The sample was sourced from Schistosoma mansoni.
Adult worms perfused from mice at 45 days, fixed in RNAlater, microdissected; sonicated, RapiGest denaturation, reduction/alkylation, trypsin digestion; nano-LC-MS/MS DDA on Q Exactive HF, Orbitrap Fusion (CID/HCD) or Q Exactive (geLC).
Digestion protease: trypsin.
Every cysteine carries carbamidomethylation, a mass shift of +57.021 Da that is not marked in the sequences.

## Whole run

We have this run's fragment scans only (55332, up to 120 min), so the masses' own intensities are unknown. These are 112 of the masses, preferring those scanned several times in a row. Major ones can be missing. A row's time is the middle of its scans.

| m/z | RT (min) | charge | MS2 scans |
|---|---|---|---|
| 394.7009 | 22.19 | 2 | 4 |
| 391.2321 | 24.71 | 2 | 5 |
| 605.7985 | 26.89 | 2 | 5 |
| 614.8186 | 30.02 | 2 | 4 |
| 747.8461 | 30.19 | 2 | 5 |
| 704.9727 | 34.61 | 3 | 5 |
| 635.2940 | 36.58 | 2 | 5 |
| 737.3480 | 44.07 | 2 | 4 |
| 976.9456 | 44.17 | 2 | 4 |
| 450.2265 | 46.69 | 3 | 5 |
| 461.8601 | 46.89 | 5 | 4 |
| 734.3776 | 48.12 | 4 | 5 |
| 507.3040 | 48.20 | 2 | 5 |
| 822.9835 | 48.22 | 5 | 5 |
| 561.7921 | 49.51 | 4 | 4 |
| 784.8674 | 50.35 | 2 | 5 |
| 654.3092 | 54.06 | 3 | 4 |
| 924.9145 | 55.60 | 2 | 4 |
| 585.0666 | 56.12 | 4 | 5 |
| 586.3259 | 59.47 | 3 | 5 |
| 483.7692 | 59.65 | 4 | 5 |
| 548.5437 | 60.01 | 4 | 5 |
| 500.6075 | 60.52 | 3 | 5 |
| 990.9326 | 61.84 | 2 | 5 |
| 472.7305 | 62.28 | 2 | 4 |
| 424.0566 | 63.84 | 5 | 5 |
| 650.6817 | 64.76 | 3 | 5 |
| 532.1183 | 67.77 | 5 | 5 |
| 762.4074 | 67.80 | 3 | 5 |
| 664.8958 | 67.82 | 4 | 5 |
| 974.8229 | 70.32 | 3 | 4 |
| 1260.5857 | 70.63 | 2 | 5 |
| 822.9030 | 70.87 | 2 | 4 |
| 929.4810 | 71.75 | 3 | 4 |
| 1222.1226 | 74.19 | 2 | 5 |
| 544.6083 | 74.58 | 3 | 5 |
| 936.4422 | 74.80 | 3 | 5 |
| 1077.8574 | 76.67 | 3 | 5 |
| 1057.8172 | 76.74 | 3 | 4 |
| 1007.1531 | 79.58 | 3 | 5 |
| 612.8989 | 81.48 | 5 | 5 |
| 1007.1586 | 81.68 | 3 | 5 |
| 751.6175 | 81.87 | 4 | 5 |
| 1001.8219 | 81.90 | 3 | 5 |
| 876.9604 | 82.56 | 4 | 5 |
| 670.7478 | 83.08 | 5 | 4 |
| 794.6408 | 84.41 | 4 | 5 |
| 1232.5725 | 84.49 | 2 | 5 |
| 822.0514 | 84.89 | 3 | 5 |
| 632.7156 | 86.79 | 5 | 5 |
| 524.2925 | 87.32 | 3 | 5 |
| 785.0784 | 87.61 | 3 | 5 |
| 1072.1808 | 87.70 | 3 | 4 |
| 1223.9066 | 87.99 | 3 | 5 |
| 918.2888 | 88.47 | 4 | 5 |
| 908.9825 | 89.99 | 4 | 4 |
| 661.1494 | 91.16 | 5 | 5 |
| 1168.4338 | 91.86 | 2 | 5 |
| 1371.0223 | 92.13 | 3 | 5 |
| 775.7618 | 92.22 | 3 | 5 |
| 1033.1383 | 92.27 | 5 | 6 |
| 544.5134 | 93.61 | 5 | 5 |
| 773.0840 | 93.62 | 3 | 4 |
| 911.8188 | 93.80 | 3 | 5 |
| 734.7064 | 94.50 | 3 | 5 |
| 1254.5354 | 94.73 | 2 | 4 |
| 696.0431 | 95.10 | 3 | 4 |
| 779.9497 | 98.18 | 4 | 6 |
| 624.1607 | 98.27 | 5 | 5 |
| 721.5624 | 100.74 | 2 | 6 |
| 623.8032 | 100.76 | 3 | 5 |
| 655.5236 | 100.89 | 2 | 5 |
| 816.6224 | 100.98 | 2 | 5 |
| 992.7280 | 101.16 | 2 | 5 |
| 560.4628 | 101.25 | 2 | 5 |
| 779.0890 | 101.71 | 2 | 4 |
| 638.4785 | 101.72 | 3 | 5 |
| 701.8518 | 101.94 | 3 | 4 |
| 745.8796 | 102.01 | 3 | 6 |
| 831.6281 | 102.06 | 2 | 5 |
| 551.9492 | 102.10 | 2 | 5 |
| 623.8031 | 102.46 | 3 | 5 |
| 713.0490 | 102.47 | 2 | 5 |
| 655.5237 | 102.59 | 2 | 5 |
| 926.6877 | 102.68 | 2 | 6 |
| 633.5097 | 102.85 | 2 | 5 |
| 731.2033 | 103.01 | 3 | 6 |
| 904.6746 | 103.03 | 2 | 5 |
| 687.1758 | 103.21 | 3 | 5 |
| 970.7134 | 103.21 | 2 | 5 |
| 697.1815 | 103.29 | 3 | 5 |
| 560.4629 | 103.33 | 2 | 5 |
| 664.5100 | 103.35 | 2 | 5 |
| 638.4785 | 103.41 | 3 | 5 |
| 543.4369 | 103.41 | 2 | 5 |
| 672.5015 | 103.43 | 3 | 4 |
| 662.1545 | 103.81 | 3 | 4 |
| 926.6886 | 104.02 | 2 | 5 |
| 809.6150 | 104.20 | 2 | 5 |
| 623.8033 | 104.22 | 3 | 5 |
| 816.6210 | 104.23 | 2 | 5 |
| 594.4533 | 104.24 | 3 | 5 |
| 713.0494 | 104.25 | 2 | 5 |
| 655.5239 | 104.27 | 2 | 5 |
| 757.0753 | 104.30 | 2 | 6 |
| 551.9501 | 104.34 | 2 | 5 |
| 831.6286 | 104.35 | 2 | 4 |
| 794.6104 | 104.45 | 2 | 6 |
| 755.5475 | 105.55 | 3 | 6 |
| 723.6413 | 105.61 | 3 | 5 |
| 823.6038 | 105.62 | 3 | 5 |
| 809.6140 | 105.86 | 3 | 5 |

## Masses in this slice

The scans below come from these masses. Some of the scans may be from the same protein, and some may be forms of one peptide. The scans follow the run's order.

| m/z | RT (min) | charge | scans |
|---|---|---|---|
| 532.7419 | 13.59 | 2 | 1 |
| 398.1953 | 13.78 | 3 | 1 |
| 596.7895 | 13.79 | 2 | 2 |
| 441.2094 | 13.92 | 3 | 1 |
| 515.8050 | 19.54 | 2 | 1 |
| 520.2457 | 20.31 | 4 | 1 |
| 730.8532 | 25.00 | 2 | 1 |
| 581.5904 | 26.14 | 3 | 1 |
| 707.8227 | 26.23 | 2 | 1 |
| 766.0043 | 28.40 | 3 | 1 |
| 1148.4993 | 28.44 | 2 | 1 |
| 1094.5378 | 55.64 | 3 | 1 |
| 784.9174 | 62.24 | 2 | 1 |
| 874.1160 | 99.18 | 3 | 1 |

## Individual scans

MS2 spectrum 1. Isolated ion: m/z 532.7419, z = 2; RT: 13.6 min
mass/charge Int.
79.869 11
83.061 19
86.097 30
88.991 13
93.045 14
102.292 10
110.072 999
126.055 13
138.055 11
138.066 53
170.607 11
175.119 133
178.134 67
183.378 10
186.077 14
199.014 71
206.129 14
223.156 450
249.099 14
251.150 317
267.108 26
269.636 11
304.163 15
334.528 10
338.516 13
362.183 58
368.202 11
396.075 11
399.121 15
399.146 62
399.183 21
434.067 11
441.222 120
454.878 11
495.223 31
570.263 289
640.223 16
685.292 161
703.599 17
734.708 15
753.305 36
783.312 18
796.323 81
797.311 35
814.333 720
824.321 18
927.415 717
Peptide call: HLEDEHER
Confidence in the match: confident, 99%
Protein: ATP synthase F1 subunit epsilon (G4VN13)
Peaks accounted for:
y1 175.12
y2 304.16
y3 441.22
y4 570.26
y5 685.29
y6 814.33
y7 927.42
b2 251.15
b4 495.22
y6-H2O 796.32
y6-NH3 797.31
b3-H2O 362.18
a2 223.16
int(EH-H2O) 249.10
int(EH) 267.11
imm L/I 86.10
imm H 110.07

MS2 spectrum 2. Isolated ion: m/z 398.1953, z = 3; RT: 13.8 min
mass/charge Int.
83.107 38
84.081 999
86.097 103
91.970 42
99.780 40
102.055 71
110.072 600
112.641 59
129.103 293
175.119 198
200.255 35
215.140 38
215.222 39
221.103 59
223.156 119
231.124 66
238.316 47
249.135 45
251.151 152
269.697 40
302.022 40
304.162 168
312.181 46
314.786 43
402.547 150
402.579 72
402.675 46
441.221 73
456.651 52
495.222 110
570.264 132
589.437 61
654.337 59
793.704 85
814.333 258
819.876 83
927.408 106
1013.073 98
Relative to scan 1, this peptide measures about 128.09 Da heavier. Shared peaks include scan 1's y1, y2, y3, y4 and y6.
Peptide call: KHLEDEHER
Confidence in the match: confident, 99%
Protein: ATP synthase F1 subunit epsilon (G4VN13)
Peaks accounted for:
y1 175.12
y2 304.16
y3 441.22
y4 570.26
y6 814.33
b2-NH3 249.14
int(HLED) 495.22
imm K-NH3 84.08
imm L/I 86.10
imm E 102.06
imm H 110.07

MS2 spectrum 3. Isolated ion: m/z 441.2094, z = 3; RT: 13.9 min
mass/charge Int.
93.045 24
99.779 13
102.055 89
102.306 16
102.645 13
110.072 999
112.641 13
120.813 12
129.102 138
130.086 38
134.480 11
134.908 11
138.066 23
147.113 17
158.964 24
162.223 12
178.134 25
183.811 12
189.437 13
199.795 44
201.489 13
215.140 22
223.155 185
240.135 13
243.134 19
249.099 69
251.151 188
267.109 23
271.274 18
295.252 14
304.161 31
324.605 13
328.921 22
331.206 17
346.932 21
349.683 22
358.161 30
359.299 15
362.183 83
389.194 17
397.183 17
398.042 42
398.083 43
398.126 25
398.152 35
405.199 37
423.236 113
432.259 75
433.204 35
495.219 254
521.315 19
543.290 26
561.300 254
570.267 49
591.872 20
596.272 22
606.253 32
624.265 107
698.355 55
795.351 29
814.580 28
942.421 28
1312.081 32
Against scan 1, this peptide measures about 257.14 Da heavier. Recurring here: scan 1's b2 and b4. Shifted by that mass: that scan's y1 to 432.26 (y3 here), y2 to 561.30 (y4 here), y3 to 698.36 (y5 here), y5 to 942.42 (y7 here).
Peptide call: HLEDEHEREK
Confidence in the match: confident, 99%
Protein: ATP synthase F1 subunit epsilon (G4VN13)
Peaks accounted for:
y1 147.11
y3 432.26
y4 561.30
y5 698.36
y5++ 349.68
y7 942.42
b2 251.15
b4 495.22
b5 624.27
y1-H2O 129.10
y1-NH3 130.09
y4-H2O 543.29
y6-H2O++ 405.20
b3-H2O 362.18
b5-H2O 606.25
a2 223.16
a5 596.27
int(LE-CO) 215.14
int(LE) 243.13
int(EH-H2O) 249.10
int(EH) 267.11
int(LED) 358.16
imm E 102.06
imm H 110.07

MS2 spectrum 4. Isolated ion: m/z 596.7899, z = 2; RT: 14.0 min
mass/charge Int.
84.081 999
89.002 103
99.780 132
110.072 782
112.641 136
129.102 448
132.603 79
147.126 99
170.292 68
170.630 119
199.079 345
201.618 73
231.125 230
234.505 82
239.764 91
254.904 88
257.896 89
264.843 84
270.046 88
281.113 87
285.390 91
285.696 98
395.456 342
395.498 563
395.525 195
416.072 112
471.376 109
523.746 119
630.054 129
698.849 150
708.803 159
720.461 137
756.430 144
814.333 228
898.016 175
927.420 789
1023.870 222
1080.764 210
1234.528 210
Peptide call: KHLEDEHER
Confidence in the match: fairly confident, 90%
Protein: ATP synthase F1 subunit epsilon (G4VN13)
Peaks accounted for:
y6 814.33
y7 927.42
y8-H2O++ 523.75
imm K-NH3 84.08
imm H 110.07

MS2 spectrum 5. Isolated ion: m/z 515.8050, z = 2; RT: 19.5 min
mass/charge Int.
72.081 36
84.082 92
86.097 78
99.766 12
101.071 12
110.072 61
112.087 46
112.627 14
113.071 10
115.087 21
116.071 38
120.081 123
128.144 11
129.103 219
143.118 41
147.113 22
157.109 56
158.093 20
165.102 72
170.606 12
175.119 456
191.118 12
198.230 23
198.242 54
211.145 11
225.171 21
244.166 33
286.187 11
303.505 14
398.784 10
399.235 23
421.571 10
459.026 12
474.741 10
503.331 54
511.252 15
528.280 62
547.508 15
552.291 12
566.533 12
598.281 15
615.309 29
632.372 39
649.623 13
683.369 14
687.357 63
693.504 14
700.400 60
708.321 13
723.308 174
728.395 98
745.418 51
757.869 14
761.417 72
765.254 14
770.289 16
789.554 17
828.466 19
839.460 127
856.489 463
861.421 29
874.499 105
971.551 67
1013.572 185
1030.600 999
Peptide call: RLEESLKR
Confidence in the match: confident, 99%
Protein: ATP synthase F1 subunit epsilon (G4VN13)
Peaks accounted for:
y1 175.12
y4 503.33
y5 632.37
y6 761.42
y7 874.50
b3 399.24
b4 528.28
b5 615.31
b6 728.40
b7 856.49
y1-H2O 157.11
y1-NH3 158.09
y2-NH3 286.19
b4-NH3 511.25
b5-NH3 598.28
b7-NH3 839.46
a6 700.40
prec 1030.60
imm K-NH3 84.08
imm L/I 86.10
imm R-NH3 112.09

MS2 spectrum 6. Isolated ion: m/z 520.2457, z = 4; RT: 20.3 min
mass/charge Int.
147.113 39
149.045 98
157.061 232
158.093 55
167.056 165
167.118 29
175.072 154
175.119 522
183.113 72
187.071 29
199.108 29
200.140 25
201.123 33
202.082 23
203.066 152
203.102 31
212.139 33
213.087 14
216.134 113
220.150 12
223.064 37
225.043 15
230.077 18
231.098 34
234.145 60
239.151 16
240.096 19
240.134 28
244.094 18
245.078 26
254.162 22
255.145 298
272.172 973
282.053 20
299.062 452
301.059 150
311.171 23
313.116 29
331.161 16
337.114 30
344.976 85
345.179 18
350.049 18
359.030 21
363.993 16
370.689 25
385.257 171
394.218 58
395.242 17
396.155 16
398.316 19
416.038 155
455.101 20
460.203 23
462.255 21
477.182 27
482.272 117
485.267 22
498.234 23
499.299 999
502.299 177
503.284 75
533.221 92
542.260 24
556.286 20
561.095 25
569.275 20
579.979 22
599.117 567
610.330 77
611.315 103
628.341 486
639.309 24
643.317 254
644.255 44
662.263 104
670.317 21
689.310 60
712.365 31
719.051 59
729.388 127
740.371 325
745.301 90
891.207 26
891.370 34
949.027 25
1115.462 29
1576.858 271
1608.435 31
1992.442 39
Peptide call: SDSKDETQKNDTTENIPR
Confidence in the match: confident, 99%
Protein: SBF2 domain-containing protein (A0A3Q0KMZ7)
Peaks accounted for:
y1 175.12
y2 272.17
y3 385.26
y4 499.30
y5 628.34
y6 729.39
b2 203.07
b5 533.22
b6 662.26
b8 891.37
y1-NH3 158.09
y2-H2O 254.16
y2-NH3 255.15
y4-NH3 482.27
y5-H2O 610.33
y5-NH3 611.32
y6-NH3 712.37
b6-H2O 644.26
b7-H2O 745.30
a2 175.07
int(ND-CO) 202.08
int(TT) 203.10
int(ET-H2O) 213.09
int(SK) 216.13
int(ND) 230.08
int(ET) 231.10
int(EN) 244.09
int(DE) 245.08
int(DSK) 331.16
int(SKDE) 460.20

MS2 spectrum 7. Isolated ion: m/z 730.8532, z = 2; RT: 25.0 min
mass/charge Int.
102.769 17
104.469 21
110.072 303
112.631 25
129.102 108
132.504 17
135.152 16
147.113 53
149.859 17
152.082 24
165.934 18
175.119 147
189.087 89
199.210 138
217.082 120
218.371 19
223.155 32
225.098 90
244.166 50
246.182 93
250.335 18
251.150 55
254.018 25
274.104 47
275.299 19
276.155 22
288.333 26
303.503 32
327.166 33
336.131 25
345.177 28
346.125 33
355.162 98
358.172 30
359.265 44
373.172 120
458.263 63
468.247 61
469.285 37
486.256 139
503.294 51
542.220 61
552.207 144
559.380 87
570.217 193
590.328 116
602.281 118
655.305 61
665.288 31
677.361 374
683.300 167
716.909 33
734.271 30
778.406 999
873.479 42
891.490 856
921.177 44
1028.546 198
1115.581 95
Peptide call: SEESHLTSSGSALR
Confidence in the match: confident, 99%
Protein: SBF2 domain-containing protein (A0A3Q0KMZ7)
Peaks accounted for:
y1 175.12
y5 503.29
y6 590.33
y7 677.36
y8 778.41
y9 891.49
y10 1028.55
y11 1115.58
b2 217.08
b3 346.13
b5 570.22
b6 683.30
y9-H2O 873.48
b5-H2O 552.21
b6-H2O 665.29
a2 189.09
a5 542.22
a6 655.31
int(HL-CO) 223.16
int(SH) 225.10
int(HL) 251.15
imm H 110.07

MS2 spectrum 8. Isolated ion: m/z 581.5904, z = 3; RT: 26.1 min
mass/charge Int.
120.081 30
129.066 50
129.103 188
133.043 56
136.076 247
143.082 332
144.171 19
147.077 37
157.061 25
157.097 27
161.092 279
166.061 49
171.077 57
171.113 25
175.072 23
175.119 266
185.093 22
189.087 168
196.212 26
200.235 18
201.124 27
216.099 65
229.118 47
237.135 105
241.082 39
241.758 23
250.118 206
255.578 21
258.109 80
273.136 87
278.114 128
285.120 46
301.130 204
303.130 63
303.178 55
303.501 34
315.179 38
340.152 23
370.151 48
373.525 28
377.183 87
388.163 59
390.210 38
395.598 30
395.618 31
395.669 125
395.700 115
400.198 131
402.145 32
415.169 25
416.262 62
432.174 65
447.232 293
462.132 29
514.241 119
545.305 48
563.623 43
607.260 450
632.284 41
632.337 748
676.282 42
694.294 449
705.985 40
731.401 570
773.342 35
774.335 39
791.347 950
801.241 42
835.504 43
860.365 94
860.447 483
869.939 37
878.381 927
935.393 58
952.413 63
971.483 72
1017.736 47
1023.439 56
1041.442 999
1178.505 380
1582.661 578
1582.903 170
Peptide call: STNYVHYSPSCGSQR
Confidence in the match: confident, 99%
Protein: SBF2 domain-containing protein (A0A3Q0KMZ7)
Peaks accounted for:
y1 175.12
y2 303.18
y3 390.21
y4 447.23
y5 607.26
y6 694.29
y7 791.35
y8 878.38
y9 1041.44
y10 1178.51
b2 189.09
b3 303.13
b8 952.41
y6-H2O 676.28
y7-H2O 773.34
y8-H2O 860.37
y9-H2O 1023.44
b2-H2O 171.08
b3-H2O 285.12
b8-NH3 935.39
a2 161.09
int(SP-CO) 157.10
int(SP) 185.09
int(TN) 216.10
int(VH) 237.14
int(NY-CO) 250.12
int(HY-CO) 273.14
int(NY) 278.11
int(HY) 301.13
int(HYS-H2O) 370.15
int(NYV) 377.18
int(HYS) 388.16
int(YVH) 400.20
int(PSCG) 402.15
int(NYVH) 514.24
imm C(cam) 133.04
imm Y 136.08

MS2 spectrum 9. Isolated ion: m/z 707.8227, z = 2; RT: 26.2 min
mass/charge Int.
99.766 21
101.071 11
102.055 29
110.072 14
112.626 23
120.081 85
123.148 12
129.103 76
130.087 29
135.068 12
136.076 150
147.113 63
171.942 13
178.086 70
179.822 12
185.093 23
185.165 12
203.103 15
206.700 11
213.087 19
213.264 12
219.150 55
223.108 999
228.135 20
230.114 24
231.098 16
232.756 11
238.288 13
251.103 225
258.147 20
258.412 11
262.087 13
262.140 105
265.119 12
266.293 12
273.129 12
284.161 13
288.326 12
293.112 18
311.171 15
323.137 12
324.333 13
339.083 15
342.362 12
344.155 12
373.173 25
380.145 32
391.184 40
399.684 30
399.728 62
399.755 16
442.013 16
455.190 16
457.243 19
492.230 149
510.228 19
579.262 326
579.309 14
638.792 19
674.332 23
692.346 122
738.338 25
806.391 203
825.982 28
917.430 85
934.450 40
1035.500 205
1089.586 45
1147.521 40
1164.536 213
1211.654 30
Peptide call: SYETQNISTEDK
Confidence in the match: confident, 99%
Protein: SBF2 domain-containing protein (A0A3Q0KMZ7)
Peaks accounted for:
y1 147.11
y2 262.14
y3 391.18
y4 492.23
y5 579.26
y6 692.35
y7 806.39
y8 934.45
y9 1035.50
y10 1164.54
b2 251.10
b3 380.15
y1-H2O 129.10
y1-NH3 130.09
y3-H2O 373.17
y6-H2O 674.33
y8-NH3 917.43
y10-NH3 1147.52
a2 223.11
int(ET-CO) 203.10
int(ET-H2O) 213.09
int(NI) 228.14
int(TQ) 230.11
int(ET) 231.10
int(YE-CO) 265.12
int(YE) 293.11
int(TQN) 344.16
int(TQNI) 457.24
imm Q 101.07
imm E 102.06
imm Y 136.08

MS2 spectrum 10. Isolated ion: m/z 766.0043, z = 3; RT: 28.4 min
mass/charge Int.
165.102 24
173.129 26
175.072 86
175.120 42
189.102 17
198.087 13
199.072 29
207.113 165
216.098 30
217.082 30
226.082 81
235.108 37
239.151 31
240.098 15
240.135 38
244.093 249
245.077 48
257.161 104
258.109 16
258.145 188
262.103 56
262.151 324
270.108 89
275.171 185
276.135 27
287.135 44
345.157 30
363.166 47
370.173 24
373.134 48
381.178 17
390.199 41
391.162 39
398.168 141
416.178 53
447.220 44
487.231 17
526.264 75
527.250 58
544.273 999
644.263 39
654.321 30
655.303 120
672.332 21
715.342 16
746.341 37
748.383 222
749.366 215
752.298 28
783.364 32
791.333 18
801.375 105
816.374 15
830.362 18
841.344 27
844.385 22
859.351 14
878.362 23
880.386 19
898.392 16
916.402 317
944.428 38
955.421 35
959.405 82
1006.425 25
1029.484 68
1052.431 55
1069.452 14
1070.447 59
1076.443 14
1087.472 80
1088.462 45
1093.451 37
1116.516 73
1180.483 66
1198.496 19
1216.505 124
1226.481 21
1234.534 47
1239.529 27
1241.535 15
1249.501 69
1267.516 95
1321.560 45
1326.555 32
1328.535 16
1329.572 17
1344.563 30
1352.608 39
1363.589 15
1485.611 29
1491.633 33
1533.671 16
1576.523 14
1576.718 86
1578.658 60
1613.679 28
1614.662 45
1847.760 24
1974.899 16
Peptide call: SSSFQEDRDQSIDEQPGDQK
Confidence in the match: confident, 99%
Protein: SBF2 domain-containing protein (A0A3Q0KMZ7)
Peaks accounted for:
y2 275.17
y3 390.20
y4 447.22
y5 544.27
y6 672.33
y7 801.38
y8 916.40
y9 1029.48
y10 1116.52
y15++ 880.39
y16++ 944.43
b2 175.07
b3 262.10
b9 1052.43
b10 1180.48
b11 1267.52
y2-H2O 257.16
y2-NH3 258.15
y5-H2O 526.26
y5-NH3 527.25
y6-H2O 654.32
y6-NH3 655.30
y7-H2O 783.36
y8-H2O 898.39
b3-H2O 244.09
b4-H2O 391.16
b11-H2O 1249.50
b12-NH3 1363.59
a11 1239.53
int(QS-H2O) 198.09
int(SF-CO) 207.11
int(QS) 216.10
int(ED-CO) 217.08
int(SF) 235.11
int(QE-H2O) 240.10
int(ED) 245.08
int(QE) 258.11
int(PGD) 270.11
int(FQ) 276.14
int(SFQ-H2O) 345.16
int(SFQ) 363.17
int(QED) 373.13
int(QPGD) 398.17

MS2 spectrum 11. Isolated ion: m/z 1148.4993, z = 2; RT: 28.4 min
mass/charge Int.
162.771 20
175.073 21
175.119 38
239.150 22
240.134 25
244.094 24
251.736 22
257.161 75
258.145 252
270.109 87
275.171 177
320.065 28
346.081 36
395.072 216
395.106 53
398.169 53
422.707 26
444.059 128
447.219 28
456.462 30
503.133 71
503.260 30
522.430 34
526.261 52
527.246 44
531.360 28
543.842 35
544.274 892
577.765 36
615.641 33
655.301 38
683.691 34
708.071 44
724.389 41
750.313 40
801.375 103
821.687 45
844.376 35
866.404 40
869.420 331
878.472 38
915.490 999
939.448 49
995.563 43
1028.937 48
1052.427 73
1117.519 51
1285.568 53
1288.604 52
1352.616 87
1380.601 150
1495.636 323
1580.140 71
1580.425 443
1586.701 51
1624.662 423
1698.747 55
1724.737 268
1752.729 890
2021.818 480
The same neutral mass as scan 10, in a different charge state and at about the same time. Shared peaks include that scan's b2, b9, y2, y4, y5 and y7.
Peptide call: SSSFQEDRDQSIDEQPGDQK
Confidence in the match: fairly confident, 90%
Protein: SBF2 domain-containing protein (A0A3Q0KMZ7)
Peaks accounted for:
y2 275.17
y4 447.22
y5 544.27
y7 801.38
b2 175.07
b9 1052.43
b12 1380.60
b13 1495.64
b14 1624.66
b15 1752.73
b18 2021.82
y2-H2O 257.16
y2-NH3 258.15
y5-H2O 526.26
y5-NH3 527.25
y6-NH3 655.30
b3-H2O 244.09
a12 1352.62
a15 1724.74
int(PGD) 270.11
int(QPGD) 398.17

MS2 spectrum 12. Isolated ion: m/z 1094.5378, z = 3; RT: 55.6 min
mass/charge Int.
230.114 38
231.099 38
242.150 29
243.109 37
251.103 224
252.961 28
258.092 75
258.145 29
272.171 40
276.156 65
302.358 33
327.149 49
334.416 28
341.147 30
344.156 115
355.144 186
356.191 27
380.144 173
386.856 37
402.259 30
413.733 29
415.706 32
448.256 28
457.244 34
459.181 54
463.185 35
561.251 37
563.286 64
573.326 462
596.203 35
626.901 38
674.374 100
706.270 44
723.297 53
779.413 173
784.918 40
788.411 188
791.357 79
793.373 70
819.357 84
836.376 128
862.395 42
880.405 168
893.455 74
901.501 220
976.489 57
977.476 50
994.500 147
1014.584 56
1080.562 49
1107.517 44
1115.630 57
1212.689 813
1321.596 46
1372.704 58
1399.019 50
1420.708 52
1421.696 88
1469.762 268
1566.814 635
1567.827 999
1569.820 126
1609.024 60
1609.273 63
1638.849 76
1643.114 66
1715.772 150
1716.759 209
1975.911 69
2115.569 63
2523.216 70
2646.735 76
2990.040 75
Peptide call: SYETQNISTEDKTFAPPCPTLINTPSIEK
Confidence in the match: confident, 99%
Protein: SBF2 domain-containing protein (A0A3Q0KMZ7)
Peaks accounted for:
y2 276.16
y5 573.33
y6 674.37
y7 788.41
y8 901.50
y9 1014.58
y10 1115.63
y11 1212.69
y12 1372.70
y13 1469.76
y14 1566.81
b2 251.10
b3 380.14
b6 723.30
b7 836.38
b15 1715.77
y2-H2O 258.15
b4-H2O 463.19
b6-NH3 706.27
b7-NH3 819.36
int(TQ) 230.11
int(ET) 231.10
int(QN) 243.11
int(PC) 258.09
int(TQN) 344.16
int(PPC) 355.14
int(QNI) 356.19
int(KTFA) 448.26
int(TQNI) 457.24
y14 M+1 1567.83

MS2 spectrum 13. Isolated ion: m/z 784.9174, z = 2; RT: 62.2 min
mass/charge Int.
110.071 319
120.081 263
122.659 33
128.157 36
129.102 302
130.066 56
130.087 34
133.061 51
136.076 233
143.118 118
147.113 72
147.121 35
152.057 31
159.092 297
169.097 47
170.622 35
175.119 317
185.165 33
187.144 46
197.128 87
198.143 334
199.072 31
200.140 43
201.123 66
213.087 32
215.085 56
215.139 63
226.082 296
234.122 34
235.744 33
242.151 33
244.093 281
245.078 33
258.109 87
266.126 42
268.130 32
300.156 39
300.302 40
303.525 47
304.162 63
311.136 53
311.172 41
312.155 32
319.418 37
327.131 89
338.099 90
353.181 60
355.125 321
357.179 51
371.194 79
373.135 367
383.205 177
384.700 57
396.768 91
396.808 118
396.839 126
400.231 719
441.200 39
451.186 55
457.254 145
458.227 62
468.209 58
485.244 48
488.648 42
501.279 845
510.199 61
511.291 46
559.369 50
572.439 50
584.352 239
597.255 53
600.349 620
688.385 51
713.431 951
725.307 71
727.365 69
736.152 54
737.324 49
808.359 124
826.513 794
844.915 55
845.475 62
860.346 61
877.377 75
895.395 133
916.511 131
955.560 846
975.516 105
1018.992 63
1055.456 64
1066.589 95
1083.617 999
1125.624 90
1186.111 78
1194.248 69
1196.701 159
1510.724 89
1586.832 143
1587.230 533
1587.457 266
Peptide call: ENELQELLVTPAGR
Confidence in the match: confident, 99%
Protein: SBF2 domain-containing protein (A0A3Q0KMZ7)
Peaks accounted for:
y1 175.12
y4 400.23
y5 501.28
y6 600.35
y7 713.43
y8 826.51
y9 955.56
y10 1083.62
y11 1196.70
b2 244.09
b3 373.14
y4-NH3 383.21
y10-NH3 1066.59
b2-H2O 226.08
b3-H2O 355.13
b4-H2O 468.21
b5-NH3 597.26
b6-H2O 725.31
int(PA) 169.10
int(VT) 201.12
int(LQ) 242.15
int(QE) 258.11
int(ELQ-H2O) 353.18
int(NEL) 357.18
int(ELQ) 371.19

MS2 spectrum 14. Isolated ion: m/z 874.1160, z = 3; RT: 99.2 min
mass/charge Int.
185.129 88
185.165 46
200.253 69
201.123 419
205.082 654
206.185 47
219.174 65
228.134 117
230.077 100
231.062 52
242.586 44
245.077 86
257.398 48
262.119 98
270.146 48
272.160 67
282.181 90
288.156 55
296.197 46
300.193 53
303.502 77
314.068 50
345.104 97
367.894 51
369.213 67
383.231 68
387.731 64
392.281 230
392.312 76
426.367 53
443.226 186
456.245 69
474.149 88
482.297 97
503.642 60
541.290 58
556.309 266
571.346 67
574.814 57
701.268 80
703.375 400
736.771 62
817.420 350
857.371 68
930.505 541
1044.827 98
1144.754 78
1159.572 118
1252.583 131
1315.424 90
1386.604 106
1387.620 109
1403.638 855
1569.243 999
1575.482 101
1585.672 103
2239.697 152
Peptide call: KQADLFNLNDDEISSLLSVISLAD
Confidence in the match: fairly confident, 90%
Protein: SBF2 domain-containing protein (A0A3Q0KMZ7)
Peaks accounted for:
y2 205.08
b4 443.23
b5 556.31
b6 703.38
b7 817.42
b8 930.51
b10 1159.57
b12 1403.64
b5-NH3++ 270.15
b12-NH3 1386.60
int(LA) 185.13
int(IS) 201.12
int(NL) 228.13
int(ND) 230.08
int(DD) 231.06
int(DE) 245.08
int(FN) 262.12
int(SLA) 272.16
int(LSV-H2O) 282.18
int(ISS) 288.16
int(LSV) 300.19
int(NDD) 345.10
int(NDDE) 474.15

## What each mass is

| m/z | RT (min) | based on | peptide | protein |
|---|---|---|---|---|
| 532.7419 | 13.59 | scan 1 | HLEDEHER | ATP synthase F1 subunit epsilon (G4VN13) |
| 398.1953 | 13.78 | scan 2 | KHLEDEHER | ATP synthase F1 subunit epsilon (G4VN13) |
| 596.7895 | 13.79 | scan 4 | KHLEDEHER | ATP synthase F1 subunit epsilon (G4VN13) |
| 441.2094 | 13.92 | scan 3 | HLEDEHEREK | ATP synthase F1 subunit epsilon (G4VN13) |
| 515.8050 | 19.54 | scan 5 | RLEESLKR | ATP synthase F1 subunit epsilon (G4VN13) |
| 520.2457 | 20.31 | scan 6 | SDSKDETQKNDTTENIPR | SBF2 domain-containing protein (A0A3Q0KMZ7) |
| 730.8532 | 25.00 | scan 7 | SEESHLTSSGSALR | SBF2 domain-containing protein (A0A3Q0KMZ7) |
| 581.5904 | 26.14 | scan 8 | STNYVHYSPSCGSQR | SBF2 domain-containing protein (A0A3Q0KMZ7) |
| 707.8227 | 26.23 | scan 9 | SYETQNISTEDK | SBF2 domain-containing protein (A0A3Q0KMZ7) |
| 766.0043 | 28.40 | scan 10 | SSSFQEDRDQSIDEQPGDQK | SBF2 domain-containing protein (A0A3Q0KMZ7) |
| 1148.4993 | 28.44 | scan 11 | SSSFQEDRDQSIDEQPGDQK | SBF2 domain-containing protein (A0A3Q0KMZ7) |
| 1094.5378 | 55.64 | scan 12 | SYETQNISTEDKTFAPPCPTLINTPSIEK | SBF2 domain-containing protein (A0A3Q0KMZ7) |
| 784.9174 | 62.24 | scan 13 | ENELQELLVTPAGR | SBF2 domain-containing protein (A0A3Q0KMZ7) |
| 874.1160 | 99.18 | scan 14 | KQADLFNLNDDEISSLLSVISLAD | SBF2 domain-containing protein (A0A3Q0KMZ7) |

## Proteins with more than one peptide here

- Scans 1, 2, 3, 4 and 5: 4 peptides of ATP synthase F1 subunit epsilon (G4VN13). These scans cover residues 85-95 and 100-107 of its 119 residues.
- Scans 6, 7, 8, 9, 10, 11, 12, 13 and 14: 8 peptides of SBF2 domain-containing protein (A0A3Q0KMZ7). These scans cover residues 90-107, 144-172, 210-229, 292-320, 344-357 and 500-523 of its 523 residues.